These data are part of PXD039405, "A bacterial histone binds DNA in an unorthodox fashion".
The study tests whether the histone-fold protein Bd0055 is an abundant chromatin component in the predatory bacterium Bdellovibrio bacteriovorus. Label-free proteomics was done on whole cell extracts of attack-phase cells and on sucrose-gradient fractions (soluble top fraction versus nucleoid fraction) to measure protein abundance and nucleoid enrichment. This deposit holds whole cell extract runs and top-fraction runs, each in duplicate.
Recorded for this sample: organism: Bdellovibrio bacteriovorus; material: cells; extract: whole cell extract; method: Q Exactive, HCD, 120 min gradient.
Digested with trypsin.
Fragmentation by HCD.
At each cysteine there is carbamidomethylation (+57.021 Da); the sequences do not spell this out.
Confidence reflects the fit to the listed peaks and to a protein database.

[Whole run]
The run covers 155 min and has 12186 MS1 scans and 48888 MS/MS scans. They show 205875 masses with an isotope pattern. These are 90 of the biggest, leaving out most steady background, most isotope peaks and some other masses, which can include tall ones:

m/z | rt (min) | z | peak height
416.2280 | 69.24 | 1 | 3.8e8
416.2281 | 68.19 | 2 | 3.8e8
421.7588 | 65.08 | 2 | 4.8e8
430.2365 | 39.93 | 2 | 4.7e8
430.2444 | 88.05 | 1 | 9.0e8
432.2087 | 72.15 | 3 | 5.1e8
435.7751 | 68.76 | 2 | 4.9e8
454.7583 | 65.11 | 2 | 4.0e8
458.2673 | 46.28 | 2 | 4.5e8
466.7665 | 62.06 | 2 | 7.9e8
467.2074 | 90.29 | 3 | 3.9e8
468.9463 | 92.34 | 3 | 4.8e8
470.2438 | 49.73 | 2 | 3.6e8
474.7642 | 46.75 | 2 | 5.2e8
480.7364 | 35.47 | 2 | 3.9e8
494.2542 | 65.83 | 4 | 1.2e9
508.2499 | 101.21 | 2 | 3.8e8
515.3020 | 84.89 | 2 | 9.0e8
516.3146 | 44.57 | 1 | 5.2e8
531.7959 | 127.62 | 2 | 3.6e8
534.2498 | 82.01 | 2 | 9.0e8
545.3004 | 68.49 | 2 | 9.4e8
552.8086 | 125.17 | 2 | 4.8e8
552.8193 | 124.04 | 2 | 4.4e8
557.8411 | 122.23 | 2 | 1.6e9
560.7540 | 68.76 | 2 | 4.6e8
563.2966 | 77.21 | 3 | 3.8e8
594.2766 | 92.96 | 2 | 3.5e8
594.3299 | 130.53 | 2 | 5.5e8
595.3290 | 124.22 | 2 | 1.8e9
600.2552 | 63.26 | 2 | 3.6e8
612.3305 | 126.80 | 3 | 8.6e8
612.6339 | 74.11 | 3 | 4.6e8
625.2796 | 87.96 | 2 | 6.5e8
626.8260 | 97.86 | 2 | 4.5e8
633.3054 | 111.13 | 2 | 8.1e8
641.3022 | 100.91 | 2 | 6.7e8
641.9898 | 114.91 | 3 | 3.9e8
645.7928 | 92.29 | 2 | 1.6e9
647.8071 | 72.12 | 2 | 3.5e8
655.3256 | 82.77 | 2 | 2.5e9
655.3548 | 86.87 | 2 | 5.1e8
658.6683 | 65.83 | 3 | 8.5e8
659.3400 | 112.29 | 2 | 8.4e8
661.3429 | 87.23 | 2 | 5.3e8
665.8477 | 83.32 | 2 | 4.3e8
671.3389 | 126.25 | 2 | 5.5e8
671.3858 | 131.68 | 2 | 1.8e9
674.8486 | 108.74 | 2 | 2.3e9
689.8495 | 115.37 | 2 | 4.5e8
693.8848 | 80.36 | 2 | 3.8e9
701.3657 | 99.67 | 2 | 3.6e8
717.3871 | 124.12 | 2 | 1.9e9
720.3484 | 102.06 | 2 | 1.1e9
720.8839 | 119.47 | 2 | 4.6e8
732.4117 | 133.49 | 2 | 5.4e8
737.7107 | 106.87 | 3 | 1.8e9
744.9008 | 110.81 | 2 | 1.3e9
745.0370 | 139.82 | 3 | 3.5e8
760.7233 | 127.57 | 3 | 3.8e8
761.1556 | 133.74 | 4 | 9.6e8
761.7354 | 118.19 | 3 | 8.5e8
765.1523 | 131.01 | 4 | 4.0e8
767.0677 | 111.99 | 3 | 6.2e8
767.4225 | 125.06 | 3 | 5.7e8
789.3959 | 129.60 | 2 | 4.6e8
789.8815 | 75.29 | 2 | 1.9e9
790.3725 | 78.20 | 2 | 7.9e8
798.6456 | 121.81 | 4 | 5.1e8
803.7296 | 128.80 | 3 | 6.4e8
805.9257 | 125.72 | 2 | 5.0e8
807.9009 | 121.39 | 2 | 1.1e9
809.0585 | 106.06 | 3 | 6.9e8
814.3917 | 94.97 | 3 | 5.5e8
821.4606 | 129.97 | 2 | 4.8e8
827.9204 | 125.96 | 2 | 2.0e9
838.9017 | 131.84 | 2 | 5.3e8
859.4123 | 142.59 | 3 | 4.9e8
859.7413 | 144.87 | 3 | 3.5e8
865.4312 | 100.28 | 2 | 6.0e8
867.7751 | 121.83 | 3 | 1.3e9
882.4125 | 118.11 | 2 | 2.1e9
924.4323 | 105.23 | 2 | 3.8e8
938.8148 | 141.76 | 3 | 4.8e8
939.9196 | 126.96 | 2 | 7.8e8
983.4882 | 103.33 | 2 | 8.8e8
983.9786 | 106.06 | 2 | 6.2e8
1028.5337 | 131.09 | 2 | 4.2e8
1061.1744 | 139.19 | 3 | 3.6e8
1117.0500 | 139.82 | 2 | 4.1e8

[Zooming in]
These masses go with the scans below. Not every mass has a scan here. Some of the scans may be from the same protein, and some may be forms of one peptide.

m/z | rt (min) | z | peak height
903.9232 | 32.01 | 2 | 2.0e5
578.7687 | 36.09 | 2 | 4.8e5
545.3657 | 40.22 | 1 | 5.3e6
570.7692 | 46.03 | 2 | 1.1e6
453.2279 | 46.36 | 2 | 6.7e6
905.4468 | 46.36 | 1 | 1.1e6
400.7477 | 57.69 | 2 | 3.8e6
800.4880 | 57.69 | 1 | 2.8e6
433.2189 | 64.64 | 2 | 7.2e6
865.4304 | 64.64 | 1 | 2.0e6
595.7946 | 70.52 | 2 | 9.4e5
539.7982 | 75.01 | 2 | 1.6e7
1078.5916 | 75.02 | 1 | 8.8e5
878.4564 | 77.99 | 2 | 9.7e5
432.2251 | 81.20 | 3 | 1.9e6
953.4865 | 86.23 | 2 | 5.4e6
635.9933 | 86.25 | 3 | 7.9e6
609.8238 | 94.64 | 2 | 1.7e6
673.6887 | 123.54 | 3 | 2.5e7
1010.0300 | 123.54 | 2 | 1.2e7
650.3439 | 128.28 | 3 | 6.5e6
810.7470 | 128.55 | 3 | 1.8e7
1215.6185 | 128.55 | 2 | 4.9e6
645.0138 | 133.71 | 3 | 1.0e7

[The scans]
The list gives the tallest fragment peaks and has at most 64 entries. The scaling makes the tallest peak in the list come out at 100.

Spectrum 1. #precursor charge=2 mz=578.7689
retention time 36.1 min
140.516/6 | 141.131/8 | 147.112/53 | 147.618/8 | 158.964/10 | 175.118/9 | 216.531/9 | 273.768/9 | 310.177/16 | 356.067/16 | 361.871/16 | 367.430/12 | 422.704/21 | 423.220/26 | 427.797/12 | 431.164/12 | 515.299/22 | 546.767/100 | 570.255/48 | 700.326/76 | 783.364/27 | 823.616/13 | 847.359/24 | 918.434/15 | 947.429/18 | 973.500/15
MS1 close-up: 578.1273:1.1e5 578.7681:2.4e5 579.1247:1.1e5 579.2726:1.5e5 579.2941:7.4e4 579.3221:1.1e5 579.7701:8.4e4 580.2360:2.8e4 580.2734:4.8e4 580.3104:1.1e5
Sequences that fit:
* LDRAEDM(ox)YK	probable
Protein: Adventurous gliding motility protein T (aglT, Q6MPL6)
What each peak is: 147.112 (y1), 310.177 (y2), 546.767 (precursor-CH4SO++), 570.255 (precursor-NH3++), 700.326 (b6), 783.364 (b7-CH4SO), 847.359 (b7)

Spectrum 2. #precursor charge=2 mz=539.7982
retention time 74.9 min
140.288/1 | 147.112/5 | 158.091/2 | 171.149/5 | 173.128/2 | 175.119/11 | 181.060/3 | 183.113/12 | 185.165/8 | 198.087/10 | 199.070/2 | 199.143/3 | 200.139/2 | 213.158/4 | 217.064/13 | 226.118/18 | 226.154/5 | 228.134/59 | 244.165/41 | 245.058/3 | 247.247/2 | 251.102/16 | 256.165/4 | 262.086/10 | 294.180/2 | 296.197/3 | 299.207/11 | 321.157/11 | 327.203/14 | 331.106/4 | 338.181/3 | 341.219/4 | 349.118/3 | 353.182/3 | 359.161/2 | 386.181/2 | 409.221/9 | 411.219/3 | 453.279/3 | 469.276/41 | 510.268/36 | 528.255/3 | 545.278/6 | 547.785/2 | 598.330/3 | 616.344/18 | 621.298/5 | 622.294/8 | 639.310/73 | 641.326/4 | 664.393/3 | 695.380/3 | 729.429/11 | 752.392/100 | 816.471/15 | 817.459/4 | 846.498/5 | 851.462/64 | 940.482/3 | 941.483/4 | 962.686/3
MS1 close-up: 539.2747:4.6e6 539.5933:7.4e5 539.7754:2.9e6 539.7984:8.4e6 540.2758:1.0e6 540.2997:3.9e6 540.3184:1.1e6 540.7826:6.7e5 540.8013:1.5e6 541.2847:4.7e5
Sequences that fit:
* AGVVLETAYR	confident
Protein: Adventurous gliding motility protein T (aglT, Q6MPL6)
What each peak is: 158.091 (y1-NH3), 171.149 (int VV-CO), 175.119 (y1), 185.165 (int VL-CO), 199.143 (int VV), 200.139 (a3), 213.158 (int VL), 228.134 (b3), 256.165 (int GVV), 299.207 (a4), 321.157 (y2-NH3), 327.203 (b4), 338.181 (y2), 409.221 (y3), 510.268 (y4), 621.298 (y5-H2O), 639.310 (y5), 752.392 (y6), 851.462 (y7)
Another precursor seems to contribute: M(ox)NSLFPQPK, 2+, precursor 539.28. Ions: 147.112 (y1), 244.165 (y2), 262.086 (b2), 349.118 (b3), 469.276 (y4), 616.344 (y5), 729.429 (y6)

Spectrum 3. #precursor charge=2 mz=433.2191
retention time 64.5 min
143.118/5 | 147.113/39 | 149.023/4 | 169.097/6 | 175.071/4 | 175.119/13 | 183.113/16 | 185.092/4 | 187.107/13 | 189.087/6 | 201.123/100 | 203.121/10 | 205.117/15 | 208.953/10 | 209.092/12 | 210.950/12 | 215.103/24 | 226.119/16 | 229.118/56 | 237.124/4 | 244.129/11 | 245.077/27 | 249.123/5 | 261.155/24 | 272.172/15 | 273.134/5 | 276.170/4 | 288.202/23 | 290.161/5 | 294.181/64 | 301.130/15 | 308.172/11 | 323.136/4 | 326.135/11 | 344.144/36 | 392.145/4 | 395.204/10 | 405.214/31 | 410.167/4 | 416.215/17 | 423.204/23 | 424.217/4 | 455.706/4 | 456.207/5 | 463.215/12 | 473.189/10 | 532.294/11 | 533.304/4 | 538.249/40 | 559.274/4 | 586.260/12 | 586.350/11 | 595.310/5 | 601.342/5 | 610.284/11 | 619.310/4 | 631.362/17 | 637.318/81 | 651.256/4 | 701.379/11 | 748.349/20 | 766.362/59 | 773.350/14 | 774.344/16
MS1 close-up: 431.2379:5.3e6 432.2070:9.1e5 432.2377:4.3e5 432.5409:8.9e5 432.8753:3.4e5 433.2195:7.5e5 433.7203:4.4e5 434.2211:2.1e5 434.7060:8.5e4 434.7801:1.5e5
Sequences that fit:
* VEVDEFK	probable
Protein: Adventurous gliding motility protein T (aglT, Q6MPL6)
What each peak is: 147.113 (y1), 187.107 (int VD-CO), 201.123 (a2), 215.103 (int VD), 229.118 (b2), 245.077 (int DE), 276.170 (y2-H2O), 294.181 (y2), 326.135 (int EVD-H2O), 344.144 (int EVD), 392.145 (int DEF), 405.214 (y3-H2O), 424.217 (precursor-H2O++), 473.189 (int EVDE), 538.249 (y4), 619.310 (y5-H2O), 637.318 (y5), 748.349 (y6-H2O), 766.362 (y6)

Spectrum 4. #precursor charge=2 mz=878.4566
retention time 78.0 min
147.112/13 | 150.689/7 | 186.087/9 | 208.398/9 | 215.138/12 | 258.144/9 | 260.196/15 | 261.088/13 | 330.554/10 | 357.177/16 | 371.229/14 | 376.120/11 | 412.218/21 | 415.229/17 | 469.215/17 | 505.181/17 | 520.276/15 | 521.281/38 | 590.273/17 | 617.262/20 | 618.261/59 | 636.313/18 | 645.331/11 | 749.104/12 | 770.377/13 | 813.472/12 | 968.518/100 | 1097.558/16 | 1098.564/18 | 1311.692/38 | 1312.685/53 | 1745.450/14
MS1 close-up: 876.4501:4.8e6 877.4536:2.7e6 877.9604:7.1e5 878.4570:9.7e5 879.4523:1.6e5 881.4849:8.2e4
Sequences that fit: no confident match

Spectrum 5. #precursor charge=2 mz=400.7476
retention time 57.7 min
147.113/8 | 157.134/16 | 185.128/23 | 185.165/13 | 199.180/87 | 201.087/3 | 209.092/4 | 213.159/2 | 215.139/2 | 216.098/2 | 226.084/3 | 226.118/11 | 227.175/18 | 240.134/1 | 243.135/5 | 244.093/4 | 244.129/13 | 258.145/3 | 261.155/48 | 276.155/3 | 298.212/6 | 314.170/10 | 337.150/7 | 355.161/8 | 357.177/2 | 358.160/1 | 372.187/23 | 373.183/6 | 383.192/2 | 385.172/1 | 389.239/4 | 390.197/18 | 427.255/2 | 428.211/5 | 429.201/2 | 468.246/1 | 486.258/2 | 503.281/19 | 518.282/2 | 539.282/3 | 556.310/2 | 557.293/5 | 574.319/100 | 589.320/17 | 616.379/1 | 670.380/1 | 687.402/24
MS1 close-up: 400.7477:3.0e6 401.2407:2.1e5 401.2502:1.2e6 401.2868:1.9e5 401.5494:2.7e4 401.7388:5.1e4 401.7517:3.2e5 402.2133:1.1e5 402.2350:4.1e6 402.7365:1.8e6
Sequences that fit:
* IIALENK	confident
Protein: Adventurous gliding motility protein T (aglT, Q6MPL6)
What each peak is: 147.113 (y1), 157.134 (int IA-CO), 185.128 (int IA), 199.180 (a2), 215.139 (int LE-CO), 216.098 (int EN-CO), 226.084 (int EN-H2O), 227.175 (b2), 243.135 (int LE), 244.093 (int EN), 244.129 (y2-NH3), 261.155 (y2), 298.212 (b3), 314.170 (int ALE), 357.177 (int LEN), 372.187 (y3-H2O), 390.197 (y3), 427.255 (int IALE), 428.211 (int ALEN), 486.258 (y4-NH3), 503.281 (y4), 556.310 (y5-H2O), 557.293 (y5-NH3), 574.319 (y5), 670.380 (y6-NH3), 687.402 (y6)

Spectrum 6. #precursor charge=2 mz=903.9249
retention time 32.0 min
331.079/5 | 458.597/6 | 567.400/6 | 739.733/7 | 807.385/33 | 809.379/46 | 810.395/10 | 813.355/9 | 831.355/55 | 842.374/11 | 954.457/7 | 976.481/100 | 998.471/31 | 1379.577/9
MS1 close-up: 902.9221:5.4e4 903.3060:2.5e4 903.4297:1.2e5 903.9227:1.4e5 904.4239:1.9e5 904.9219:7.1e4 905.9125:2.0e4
Sequences that fit: unidentified

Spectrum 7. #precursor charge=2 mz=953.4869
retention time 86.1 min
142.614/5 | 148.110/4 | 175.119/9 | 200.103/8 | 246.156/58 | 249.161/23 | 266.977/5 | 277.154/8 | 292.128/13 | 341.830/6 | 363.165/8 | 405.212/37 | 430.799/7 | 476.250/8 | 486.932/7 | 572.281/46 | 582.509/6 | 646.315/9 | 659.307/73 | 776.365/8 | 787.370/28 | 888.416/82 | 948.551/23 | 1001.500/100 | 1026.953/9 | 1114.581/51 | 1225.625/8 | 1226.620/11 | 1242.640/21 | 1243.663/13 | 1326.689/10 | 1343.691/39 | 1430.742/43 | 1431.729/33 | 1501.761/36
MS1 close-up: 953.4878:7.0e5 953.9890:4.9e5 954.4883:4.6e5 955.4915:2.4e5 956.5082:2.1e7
Sequences that fit:
* IYQASTQILTQSPNDAR	confident
Protein: Adventurous gliding motility protein T (aglT, Q6MPL6)
What each peak is: 175.119 (y1), 200.103 (int QA), 246.156 (y2), 249.161 (a2), 277.154 (b2), 292.128 (int YQ), 363.165 (int YQA), 405.212 (b3), 476.250 (b4), 572.281 (y5), 646.315 (b6-H2O), 659.307 (y6), 787.370 (y7), 888.416 (y8), 1001.500 (y9), 1114.581 (y10), 1225.625 (y11-NH3), 1226.620 (y11-NH3 13C), 1242.640 (y11), 1343.691 (y12), 1501.761 (y14)

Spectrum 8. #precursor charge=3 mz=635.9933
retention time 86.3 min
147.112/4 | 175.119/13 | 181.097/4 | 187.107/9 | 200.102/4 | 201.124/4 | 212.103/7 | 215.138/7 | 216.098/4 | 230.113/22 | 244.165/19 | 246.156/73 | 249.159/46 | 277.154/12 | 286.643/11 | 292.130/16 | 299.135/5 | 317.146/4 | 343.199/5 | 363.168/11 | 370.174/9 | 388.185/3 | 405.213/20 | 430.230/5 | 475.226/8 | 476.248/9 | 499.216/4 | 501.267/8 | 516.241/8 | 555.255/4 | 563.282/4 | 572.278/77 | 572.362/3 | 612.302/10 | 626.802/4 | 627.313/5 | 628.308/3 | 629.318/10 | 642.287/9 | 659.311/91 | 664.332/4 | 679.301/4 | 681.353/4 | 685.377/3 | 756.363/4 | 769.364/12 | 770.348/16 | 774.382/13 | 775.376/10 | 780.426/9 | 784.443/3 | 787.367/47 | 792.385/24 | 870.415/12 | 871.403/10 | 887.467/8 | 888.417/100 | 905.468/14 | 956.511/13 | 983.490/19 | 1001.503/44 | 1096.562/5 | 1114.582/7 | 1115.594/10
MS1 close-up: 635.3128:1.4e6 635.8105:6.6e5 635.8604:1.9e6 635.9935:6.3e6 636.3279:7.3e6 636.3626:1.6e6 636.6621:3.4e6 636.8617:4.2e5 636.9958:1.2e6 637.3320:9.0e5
The same neutral mass as scan 7, in a different charge state and at about the same time. Shared peaks include that scan's y1, y2, y5, y6, y7, y8, y9 and y10.
Sequences that fit:
* IYQASTQILTQSPNDAR	confident
Protein: Adventurous gliding motility protein T (aglT, Q6MPL6)
What each peak is: 175.119 (y1), 181.097 (y3++), 200.102 (int QA), 212.103 (int PN), 215.138 (int LT), 216.098 (int QS), 230.113 (int TQ), 246.156 (y2), 249.159 (a2), 277.154 (b2), 286.643 (y5++), 292.130 (int YQ), 299.135 (int SPN), 317.146 (int STQ), 343.199 (int TQI), 363.168 (int YQA), 388.185 (b3-NH3), 405.213 (b3), 430.230 (int STQI), 475.226 (y4), 476.248 (b4), 555.255 (y5-NH3), 563.282 (b5), 572.278 (y5), 642.287 (y6-NH3), 659.311 (y6), 664.332 (b6), 769.364 (y7-H2O), 770.348 (y7-NH3), 774.382 (b7-H2O), 787.367 (y7), 792.385 (b7), 870.415 (y8-H2O), 887.467 (b8-H2O), 888.417 (y8), 905.468 (b8), 983.490 (y9-H2O), 1001.503 (y9), 1096.562 (y10-H2O), 1114.582 (y10), 1115.594 (y10 13C)

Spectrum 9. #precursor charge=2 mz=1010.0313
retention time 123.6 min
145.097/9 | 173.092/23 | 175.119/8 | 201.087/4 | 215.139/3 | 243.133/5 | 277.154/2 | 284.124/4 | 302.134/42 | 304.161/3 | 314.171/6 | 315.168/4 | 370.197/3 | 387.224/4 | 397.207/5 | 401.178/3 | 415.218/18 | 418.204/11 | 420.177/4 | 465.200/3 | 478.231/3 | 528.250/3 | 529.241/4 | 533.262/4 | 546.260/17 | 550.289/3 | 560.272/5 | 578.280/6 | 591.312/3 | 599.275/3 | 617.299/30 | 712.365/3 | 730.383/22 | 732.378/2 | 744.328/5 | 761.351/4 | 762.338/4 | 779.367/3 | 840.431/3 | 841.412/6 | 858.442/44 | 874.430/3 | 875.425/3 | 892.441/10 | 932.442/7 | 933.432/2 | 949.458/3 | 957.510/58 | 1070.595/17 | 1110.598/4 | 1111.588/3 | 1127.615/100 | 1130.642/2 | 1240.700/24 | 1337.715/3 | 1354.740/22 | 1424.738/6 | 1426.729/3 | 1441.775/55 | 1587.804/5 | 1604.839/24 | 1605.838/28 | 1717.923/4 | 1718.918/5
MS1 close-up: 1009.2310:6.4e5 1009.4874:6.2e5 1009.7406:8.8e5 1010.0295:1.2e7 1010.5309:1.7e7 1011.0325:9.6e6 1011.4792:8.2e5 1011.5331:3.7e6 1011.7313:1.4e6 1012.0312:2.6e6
Sequences that fit:
* TAELYSNLGIVQLAQNER	confident
Protein: Adventurous gliding motility protein T (aglT, Q6MPL6)
What each peak is: 145.097 (a2), 173.092 (b2), 175.119 (y1), 201.087 (int AE), 215.139 (int EL-CO), 243.133 (int EL), 277.154 (int LY), 284.124 (b3-H2O), 302.134 (b3), 304.161 (y2), 314.171 (int AEL), 315.168 (int SNL), 387.224 (a4), 397.207 (b4-H2O), 401.178 (y3-NH3), 415.218 (b4), 418.204 (y3), 478.231 (int LYSN), 528.250 (y4-H2O), 529.241 (y4-NH3), 546.260 (y4), 550.289 (a5), 560.272 (b5-H2O), 578.280 (b5), 617.299 (y5), 730.383 (y6), 761.351 (b7-H2O), 840.431 (y7-H2O), 841.412 (y7-NH3), 858.442 (y7), 874.430 (b8-H2O), 892.441 (b8), 932.442 (b9-NH3), 949.458 (b9), 957.510 (y8), 1070.595 (y9), 1110.598 (y10-NH3), 1127.615 (y10), 1240.700 (y11), 1337.715 (y12-NH3), 1354.740 (y12), 1424.738 (y13-NH3), 1441.775 (y13), 1587.804 (y14-NH3), 1604.839 (y14), 1605.838 (y14 13C), 1717.923 (y15), 1718.918 (y15 13C)

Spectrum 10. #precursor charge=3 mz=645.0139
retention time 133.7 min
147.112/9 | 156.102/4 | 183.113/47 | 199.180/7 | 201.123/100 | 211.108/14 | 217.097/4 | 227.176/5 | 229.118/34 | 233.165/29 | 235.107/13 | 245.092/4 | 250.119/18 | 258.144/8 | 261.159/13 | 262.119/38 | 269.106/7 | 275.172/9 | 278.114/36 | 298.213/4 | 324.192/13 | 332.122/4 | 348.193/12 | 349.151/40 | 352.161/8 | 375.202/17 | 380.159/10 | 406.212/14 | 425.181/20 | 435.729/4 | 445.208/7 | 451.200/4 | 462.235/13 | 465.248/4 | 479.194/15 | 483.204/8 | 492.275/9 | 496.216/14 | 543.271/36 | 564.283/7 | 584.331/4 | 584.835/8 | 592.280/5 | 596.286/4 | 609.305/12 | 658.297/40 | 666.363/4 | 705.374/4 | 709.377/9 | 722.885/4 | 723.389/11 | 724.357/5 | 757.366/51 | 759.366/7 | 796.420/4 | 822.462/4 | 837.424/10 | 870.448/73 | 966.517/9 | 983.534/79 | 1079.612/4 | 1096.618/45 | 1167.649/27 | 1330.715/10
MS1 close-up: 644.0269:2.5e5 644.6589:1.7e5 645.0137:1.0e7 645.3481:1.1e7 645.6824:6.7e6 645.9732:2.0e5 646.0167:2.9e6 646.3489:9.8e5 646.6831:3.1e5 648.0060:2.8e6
Sequences that fit:
* EVLFNYAILLVDHMQK	confident
Protein: Adventurous gliding motility protein T (aglT, Q6MPL6)
What each peak is: 147.112 (y1), 199.180 (int IL-CO), 201.123 (a2), 211.108 (b2-H2O), 227.176 (int IL), 229.118 (b2), 233.165 (int LF-CO), 235.107 (int YA), 250.119 (int NY-CO), 258.144 (y2-NH3), 261.159 (int LF), 262.119 (int FN), 269.106 (int HM), 275.172 (y2), 278.114 (int NY), 298.213 (int AIL), 324.192 (b3-H2O), 348.193 (int YAI), 349.151 (int NYA), 352.161 (int VDH), 375.202 (int LFN), 406.212 (y3), 425.181 (int FNY), 435.729 (y7++), 462.235 (int NYAI), 465.248 (int LVDH), 483.204 (int VDHM), 492.275 (y8++), 496.216 (int FNYA), 543.271 (y4), 584.331 (y10++), 658.297 (y5), 722.885 (y12++), 757.366 (y6), 796.420 (y13++), 870.448 (y7), 966.517 (y8-NH3), 983.534 (y8), 1096.618 (y9), 1167.649 (y10), 1330.715 (y11)

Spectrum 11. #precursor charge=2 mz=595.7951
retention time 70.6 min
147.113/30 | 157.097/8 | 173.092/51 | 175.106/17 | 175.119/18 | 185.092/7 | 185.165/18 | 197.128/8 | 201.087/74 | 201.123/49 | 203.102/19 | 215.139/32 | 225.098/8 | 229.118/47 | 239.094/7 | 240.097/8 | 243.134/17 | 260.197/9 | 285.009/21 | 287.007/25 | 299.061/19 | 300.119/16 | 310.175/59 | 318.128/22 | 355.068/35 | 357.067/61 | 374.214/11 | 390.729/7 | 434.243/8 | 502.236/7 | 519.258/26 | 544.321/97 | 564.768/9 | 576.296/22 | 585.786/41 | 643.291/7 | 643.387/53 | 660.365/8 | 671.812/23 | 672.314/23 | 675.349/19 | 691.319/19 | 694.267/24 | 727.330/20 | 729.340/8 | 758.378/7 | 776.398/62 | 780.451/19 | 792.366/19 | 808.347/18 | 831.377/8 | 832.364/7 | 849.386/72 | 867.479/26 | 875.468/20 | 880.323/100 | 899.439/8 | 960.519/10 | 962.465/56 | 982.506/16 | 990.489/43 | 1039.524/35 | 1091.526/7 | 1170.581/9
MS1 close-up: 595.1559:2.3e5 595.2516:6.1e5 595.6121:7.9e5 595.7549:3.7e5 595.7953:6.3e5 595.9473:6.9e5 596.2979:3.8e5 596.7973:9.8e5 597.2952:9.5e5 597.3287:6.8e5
Sequences that fit:
* VEIGTDQICR	confident
Protein: Uncharacterized protein (Bd0942, Q6MPB6)
What each peak is: 175.119 (y1), 201.123 (a2), 229.118 (b2), 318.128 (y2-NH3), 576.296 (y4), 691.319 (y5), 792.366 (y6), 831.377 (y7-H2O), 832.364 (y7-NH3), 849.386 (y7), 962.465 (y8), 1091.526 (y9)

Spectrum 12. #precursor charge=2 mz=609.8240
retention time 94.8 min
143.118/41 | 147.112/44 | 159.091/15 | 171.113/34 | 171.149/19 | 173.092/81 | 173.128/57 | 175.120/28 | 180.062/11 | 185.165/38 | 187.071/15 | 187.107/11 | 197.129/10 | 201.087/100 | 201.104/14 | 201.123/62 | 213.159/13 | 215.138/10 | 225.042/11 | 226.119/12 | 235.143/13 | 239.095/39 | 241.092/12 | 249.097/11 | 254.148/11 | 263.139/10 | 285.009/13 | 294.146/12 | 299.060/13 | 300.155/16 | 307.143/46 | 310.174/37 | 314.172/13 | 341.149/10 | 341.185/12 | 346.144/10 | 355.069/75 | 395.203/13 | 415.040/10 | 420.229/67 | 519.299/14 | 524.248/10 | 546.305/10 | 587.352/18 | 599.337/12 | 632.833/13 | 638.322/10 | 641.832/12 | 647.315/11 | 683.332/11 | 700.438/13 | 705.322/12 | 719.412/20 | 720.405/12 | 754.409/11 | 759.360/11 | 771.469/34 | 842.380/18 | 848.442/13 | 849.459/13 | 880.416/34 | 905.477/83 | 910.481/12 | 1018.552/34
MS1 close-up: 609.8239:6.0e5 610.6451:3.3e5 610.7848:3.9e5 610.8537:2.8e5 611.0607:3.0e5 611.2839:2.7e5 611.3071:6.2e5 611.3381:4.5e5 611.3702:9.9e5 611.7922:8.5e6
Sequences that fit:
* AELGESLVLCK	confident
Protein: Uncharacterized protein (Bd0942, Q6MPB6)
What each peak is: 147.112 (y1), 173.092 (a2), 201.087 (b2), 300.155 (int ELG), 307.143 (y2), 314.172 (b3), 420.229 (y3), 519.299 (y4), 719.412 (y6), 848.442 (y7), 905.477 (y8), 1018.552 (y9)

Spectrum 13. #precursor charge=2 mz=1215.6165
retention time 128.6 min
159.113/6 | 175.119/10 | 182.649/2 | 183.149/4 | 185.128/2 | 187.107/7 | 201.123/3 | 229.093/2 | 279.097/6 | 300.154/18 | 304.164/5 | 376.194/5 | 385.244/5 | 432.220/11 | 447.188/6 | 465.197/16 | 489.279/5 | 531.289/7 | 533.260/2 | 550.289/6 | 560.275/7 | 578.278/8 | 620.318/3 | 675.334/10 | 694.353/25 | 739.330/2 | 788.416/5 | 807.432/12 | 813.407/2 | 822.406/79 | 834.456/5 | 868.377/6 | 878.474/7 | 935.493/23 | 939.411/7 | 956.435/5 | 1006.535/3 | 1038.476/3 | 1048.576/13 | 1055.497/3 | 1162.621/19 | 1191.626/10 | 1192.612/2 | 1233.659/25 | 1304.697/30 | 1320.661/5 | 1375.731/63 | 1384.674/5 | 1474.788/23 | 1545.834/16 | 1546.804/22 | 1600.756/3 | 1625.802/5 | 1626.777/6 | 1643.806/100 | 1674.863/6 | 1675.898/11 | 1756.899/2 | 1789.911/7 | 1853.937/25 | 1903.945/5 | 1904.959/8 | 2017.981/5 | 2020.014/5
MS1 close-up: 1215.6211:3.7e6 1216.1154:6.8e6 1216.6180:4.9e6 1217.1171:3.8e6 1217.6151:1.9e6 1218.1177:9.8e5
Sequences that fit:
* ALDINNDEAVAAANLGAIYVQER	confident
Protein: Adventurous gliding motility protein T (aglT, Q6MPL6)
What each peak is: 175.119 (y1), 185.128 (b2), 229.093 (int NN), 300.154 (b3), 304.164 (y2), 432.220 (y3), 531.289 (y4), 694.353 (y5), 739.330 (b7-NH3), 807.432 (y6), 868.377 (b8-NH3), 878.474 (y7), 935.493 (y8), 939.411 (b9-NH3), 956.435 (b9), 1038.476 (b10-NH3), 1048.576 (y9), 1055.497 (b10), 1162.621 (y10), 1233.659 (y11), 1304.697 (y12), 1375.731 (y13), 1474.788 (y14), 1545.834 (y15), 1674.863 (y16), 1789.911 (y17), 1903.945 (y18), 1904.959 (y18 13C), 2017.981 (y19)

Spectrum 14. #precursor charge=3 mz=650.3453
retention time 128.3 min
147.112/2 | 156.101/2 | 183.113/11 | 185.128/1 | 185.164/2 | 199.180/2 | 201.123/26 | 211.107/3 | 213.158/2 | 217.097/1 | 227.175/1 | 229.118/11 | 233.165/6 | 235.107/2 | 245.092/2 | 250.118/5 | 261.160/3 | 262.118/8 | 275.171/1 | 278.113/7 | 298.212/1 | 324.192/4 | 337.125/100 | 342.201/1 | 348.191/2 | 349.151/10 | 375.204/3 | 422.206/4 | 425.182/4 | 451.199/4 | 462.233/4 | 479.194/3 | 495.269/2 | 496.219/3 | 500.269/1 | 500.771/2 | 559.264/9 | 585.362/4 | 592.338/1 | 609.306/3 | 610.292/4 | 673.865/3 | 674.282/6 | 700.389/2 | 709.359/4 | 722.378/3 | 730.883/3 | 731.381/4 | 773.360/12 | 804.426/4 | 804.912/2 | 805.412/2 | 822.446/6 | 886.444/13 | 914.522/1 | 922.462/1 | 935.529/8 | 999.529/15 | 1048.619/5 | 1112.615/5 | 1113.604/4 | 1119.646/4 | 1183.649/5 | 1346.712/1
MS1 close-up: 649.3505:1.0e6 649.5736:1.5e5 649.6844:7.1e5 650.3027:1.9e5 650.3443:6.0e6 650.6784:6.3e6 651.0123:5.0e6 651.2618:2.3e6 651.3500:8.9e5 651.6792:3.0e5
Relative to scan 10, the neutral mass is about 15.99 Da heavier. Shared peaks include scan 10's b2, y1 and y2. Moved by the same mass: scan 10's y3 to 422.206, y4 to 559.264, y6 to 773.360, y7 to 886.444, y8 to 999.529.
Sequences that fit:
* EVLFNYAILLVDHM(ox)QK	confident
Protein: Adventurous gliding motility protein T (aglT, Q6MPL6)
What each peak is: 147.112 (y1), 201.123 (a2), 211.107 (b2-H2O), 229.118 (b2), 275.171 (y2), 298.212 (int AIL), 324.192 (b3-H2O), 342.201 (b3), 348.191 (int YAI), 349.151 (int NYA), 375.204 (int LFN), 422.206 (y3), 425.182 (int FNY), 462.233 (int NYAI), 495.269 (y4-CH4SO), 496.219 (int FNYA), 500.269 (y8++), 559.264 (y4), 610.292 (y5-CH4SO), 673.865 (y11++), 709.359 (y6-CH4SO), 730.883 (y12++), 731.381 (y12++ 13C), 773.360 (y6), 822.446 (y7-CH4SO), 886.444 (y7), 935.529 (y8-CH4SO), 999.529 (y8), 1048.619 (y9-CH4SO), 1112.615 (y9), 1119.646 (y10-CH4SO), 1183.649 (y10), 1346.712 (y11)

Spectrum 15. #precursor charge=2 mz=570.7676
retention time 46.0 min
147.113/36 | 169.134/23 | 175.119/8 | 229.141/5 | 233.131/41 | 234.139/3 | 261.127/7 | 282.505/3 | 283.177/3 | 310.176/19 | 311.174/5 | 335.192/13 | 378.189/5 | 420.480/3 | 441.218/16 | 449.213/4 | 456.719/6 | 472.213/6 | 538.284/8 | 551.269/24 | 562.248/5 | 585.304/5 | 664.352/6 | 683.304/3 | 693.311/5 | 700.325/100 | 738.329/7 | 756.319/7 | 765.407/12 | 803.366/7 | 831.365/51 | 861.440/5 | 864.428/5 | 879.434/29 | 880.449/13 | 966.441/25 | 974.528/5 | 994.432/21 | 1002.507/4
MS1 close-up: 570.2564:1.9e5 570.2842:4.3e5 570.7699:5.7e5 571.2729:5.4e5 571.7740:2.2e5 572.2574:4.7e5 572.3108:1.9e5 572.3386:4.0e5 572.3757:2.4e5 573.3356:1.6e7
Relative to scan 1, the neutral mass is about 16.00 Da lighter. Shared peaks include that scan's b6, y1 and y2. Moved by the same mass: that scan's b7 to 831.365.
Sequences that fit:
* LDRAEDMYK	probable
Protein: Adventurous gliding motility protein T (aglT, Q6MPL6)
What each peak is: 147.113 (y1), 310.176 (y2), 441.218 (y3), 456.719 (y7++), 472.213 (int DRAE), 585.304 (b5), 683.304 (b6-NH3), 700.325 (b6), 756.319 (y6), 803.366 (a7), 831.365 (b7), 994.432 (b8)

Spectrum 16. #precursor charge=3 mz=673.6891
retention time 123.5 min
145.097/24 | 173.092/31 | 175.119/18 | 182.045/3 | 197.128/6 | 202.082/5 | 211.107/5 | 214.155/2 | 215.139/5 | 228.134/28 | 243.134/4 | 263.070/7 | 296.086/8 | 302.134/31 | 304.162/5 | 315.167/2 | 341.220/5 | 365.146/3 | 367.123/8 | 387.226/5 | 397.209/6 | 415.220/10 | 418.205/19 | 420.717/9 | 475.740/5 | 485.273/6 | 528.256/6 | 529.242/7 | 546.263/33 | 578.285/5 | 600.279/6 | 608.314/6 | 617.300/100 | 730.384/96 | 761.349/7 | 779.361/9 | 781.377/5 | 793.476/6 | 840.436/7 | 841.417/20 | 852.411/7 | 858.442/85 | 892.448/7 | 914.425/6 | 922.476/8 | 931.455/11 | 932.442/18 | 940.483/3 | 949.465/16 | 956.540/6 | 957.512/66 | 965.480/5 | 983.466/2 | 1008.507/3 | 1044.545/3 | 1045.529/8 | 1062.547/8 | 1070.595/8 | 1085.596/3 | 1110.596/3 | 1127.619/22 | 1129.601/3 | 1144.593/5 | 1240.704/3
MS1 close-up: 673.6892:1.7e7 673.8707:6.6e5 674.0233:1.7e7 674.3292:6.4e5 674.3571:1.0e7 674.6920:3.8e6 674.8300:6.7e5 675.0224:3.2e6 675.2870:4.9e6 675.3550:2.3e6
Same neutral mass as scan 9, at another charge and at about the same time. Shared peaks include scan 9's y4, y5, y6, y7, y8, y9, y10 and y11.
Sequences that fit:
* TAELYSNLGIVQLAQNER	confident
Protein: Adventurous gliding motility protein T (aglT, Q6MPL6)
What each peak is: 145.097 (a2), 173.092 (b2), 175.119 (y1), 202.082 (int SN), 215.139 (int EL-CO), 228.134 (int NL), 243.134 (int EL), 302.134 (b3), 304.162 (y2), 315.167 (int SNL), 341.220 (int IVQ), 365.146 (int YSN), 387.226 (a4), 397.209 (b4-H2O), 415.220 (b4), 418.205 (y3), 420.717 (y7-H2O++), 528.256 (y4-H2O), 529.242 (y4-NH3), 546.263 (y4), 578.285 (b5), 600.279 (y5-NH3), 617.300 (y5), 730.384 (y6), 761.349 (b7-H2O), 779.361 (b7), 840.436 (y7-H2O), 841.417 (y7-NH3), 858.442 (y7), 892.448 (b8), 931.455 (b9-H2O), 932.442 (b9-NH3), 940.483 (y8-NH3), 949.465 (b9), 957.512 (y8), 1044.545 (b10-H2O), 1045.529 (b10-NH3), 1062.547 (b10), 1070.595 (y9), 1110.596 (y10-NH3), 1127.619 (y10), 1144.593 (b11-NH3), 1240.704 (y11)

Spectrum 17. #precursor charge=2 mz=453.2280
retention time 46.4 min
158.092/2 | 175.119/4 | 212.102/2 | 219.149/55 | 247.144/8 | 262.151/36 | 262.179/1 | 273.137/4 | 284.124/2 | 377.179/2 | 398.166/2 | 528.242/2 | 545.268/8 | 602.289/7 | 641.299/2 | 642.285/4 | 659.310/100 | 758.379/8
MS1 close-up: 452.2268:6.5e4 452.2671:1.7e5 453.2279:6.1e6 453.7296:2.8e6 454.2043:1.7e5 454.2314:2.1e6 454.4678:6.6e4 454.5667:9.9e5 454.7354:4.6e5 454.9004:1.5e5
Sequences that fit:
* FVGGPADSR	confident
Protein: Adventurous gliding motility protein T (aglT, Q6MPL6)
What each peak is: 158.092 (y1-NH3), 175.119 (y1), 212.102 (int GGP), 219.149 (a2), 247.144 (b2), 262.151 (y2), 273.137 (y5++), 284.124 (int PAD), 377.179 (y3), 528.242 (y5-NH3), 545.268 (y5), 602.289 (y6), 641.299 (y7-H2O), 642.285 (y7-NH3), 659.310 (y7), 758.379 (y8)

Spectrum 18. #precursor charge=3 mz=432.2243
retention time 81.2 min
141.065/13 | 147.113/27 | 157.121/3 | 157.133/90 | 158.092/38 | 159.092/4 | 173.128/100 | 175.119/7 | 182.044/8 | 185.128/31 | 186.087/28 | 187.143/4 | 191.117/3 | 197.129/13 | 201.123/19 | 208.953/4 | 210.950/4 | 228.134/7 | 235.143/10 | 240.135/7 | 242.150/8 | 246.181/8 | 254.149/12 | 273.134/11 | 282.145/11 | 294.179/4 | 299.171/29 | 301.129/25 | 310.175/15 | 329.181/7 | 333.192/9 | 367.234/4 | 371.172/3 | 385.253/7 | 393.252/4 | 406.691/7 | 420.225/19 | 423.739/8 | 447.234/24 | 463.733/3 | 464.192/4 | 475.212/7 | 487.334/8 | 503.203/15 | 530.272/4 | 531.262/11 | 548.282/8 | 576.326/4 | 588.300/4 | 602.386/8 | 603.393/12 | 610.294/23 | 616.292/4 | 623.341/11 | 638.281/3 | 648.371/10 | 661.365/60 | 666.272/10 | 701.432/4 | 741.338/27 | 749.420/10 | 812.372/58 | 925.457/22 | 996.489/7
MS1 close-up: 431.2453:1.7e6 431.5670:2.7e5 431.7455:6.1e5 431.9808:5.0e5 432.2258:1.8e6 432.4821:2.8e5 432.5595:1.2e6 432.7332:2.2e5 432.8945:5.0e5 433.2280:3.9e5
Sequences that fit:
* ALNALAMYHYK	confident
Protein: Adventurous gliding motility protein T (aglT, Q6MPL6)
What each peak is: 147.113 (y1), 157.133 (a2), 185.128 (b2), 282.145 (b3-NH3), 299.171 (b3), 310.175 (y2), 371.172 (y5++), 406.691 (y6++), 447.234 (y3), 464.192 (int YHY), 503.203 (int AMYH), 610.294 (y4), 741.338 (y5), 812.372 (y6), 925.457 (y7), 996.489 (y8)

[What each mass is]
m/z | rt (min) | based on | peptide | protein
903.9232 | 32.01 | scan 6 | unknown | -
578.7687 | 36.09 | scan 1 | LDRAEDM(ox)YK | aglT
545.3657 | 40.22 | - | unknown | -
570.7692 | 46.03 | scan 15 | LDRAEDMYK | aglT
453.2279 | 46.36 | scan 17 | FVGGPADSR | aglT
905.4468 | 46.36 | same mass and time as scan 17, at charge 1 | FVGGPADSR | aglT
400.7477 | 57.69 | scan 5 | IIALENK | aglT
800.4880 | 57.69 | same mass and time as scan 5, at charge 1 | IIALENK | aglT
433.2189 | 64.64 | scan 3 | VEVDEFK | aglT
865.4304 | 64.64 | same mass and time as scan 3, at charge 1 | VEVDEFK | aglT
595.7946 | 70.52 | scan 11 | VEIGTDQICR | Uncharacterized protein (Q6MPB6)
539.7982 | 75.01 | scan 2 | AGVVLETAYR | aglT
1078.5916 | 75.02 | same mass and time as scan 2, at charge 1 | AGVVLETAYR | aglT
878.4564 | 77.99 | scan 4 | unknown | -
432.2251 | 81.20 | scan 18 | ALNALAMYHYK | aglT
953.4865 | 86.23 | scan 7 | IYQASTQILTQSPNDAR | aglT
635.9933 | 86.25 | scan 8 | IYQASTQILTQSPNDAR | aglT
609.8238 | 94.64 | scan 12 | AELGESLVLCK | Uncharacterized protein (Q6MPB6)
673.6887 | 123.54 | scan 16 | TAELYSNLGIVQLAQNER | aglT
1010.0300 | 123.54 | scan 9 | TAELYSNLGIVQLAQNER | aglT
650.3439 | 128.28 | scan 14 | EVLFNYAILLVDHM(ox)QK | aglT
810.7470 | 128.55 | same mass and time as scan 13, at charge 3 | ALDINNDEAVAAANLGAIYVQER | aglT
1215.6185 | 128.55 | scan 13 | ALDINNDEAVAAANLGAIYVQER | aglT
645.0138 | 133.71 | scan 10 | EVLFNYAILLVDHMQK | aglT

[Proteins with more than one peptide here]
- Scans 1, 2, 3, 5, 7, 8, 9, 10, 13, 14, 15, 16, 17 and 18: 10 peptides of Adventurous gliding motility protein T (aglT, Q6MPL6). These scans cover residues 38-44, 78-105, 126-143, 153-175, 180-189, 211-219, 230-245, 258-266 and 269-275 of its 281 residues.
- Scans 11 and 12: 2 peptides of Uncharacterized protein (Bd0942, Q6MPB6). These scans cover residues 32-42 and 52-61 of its 117 residues.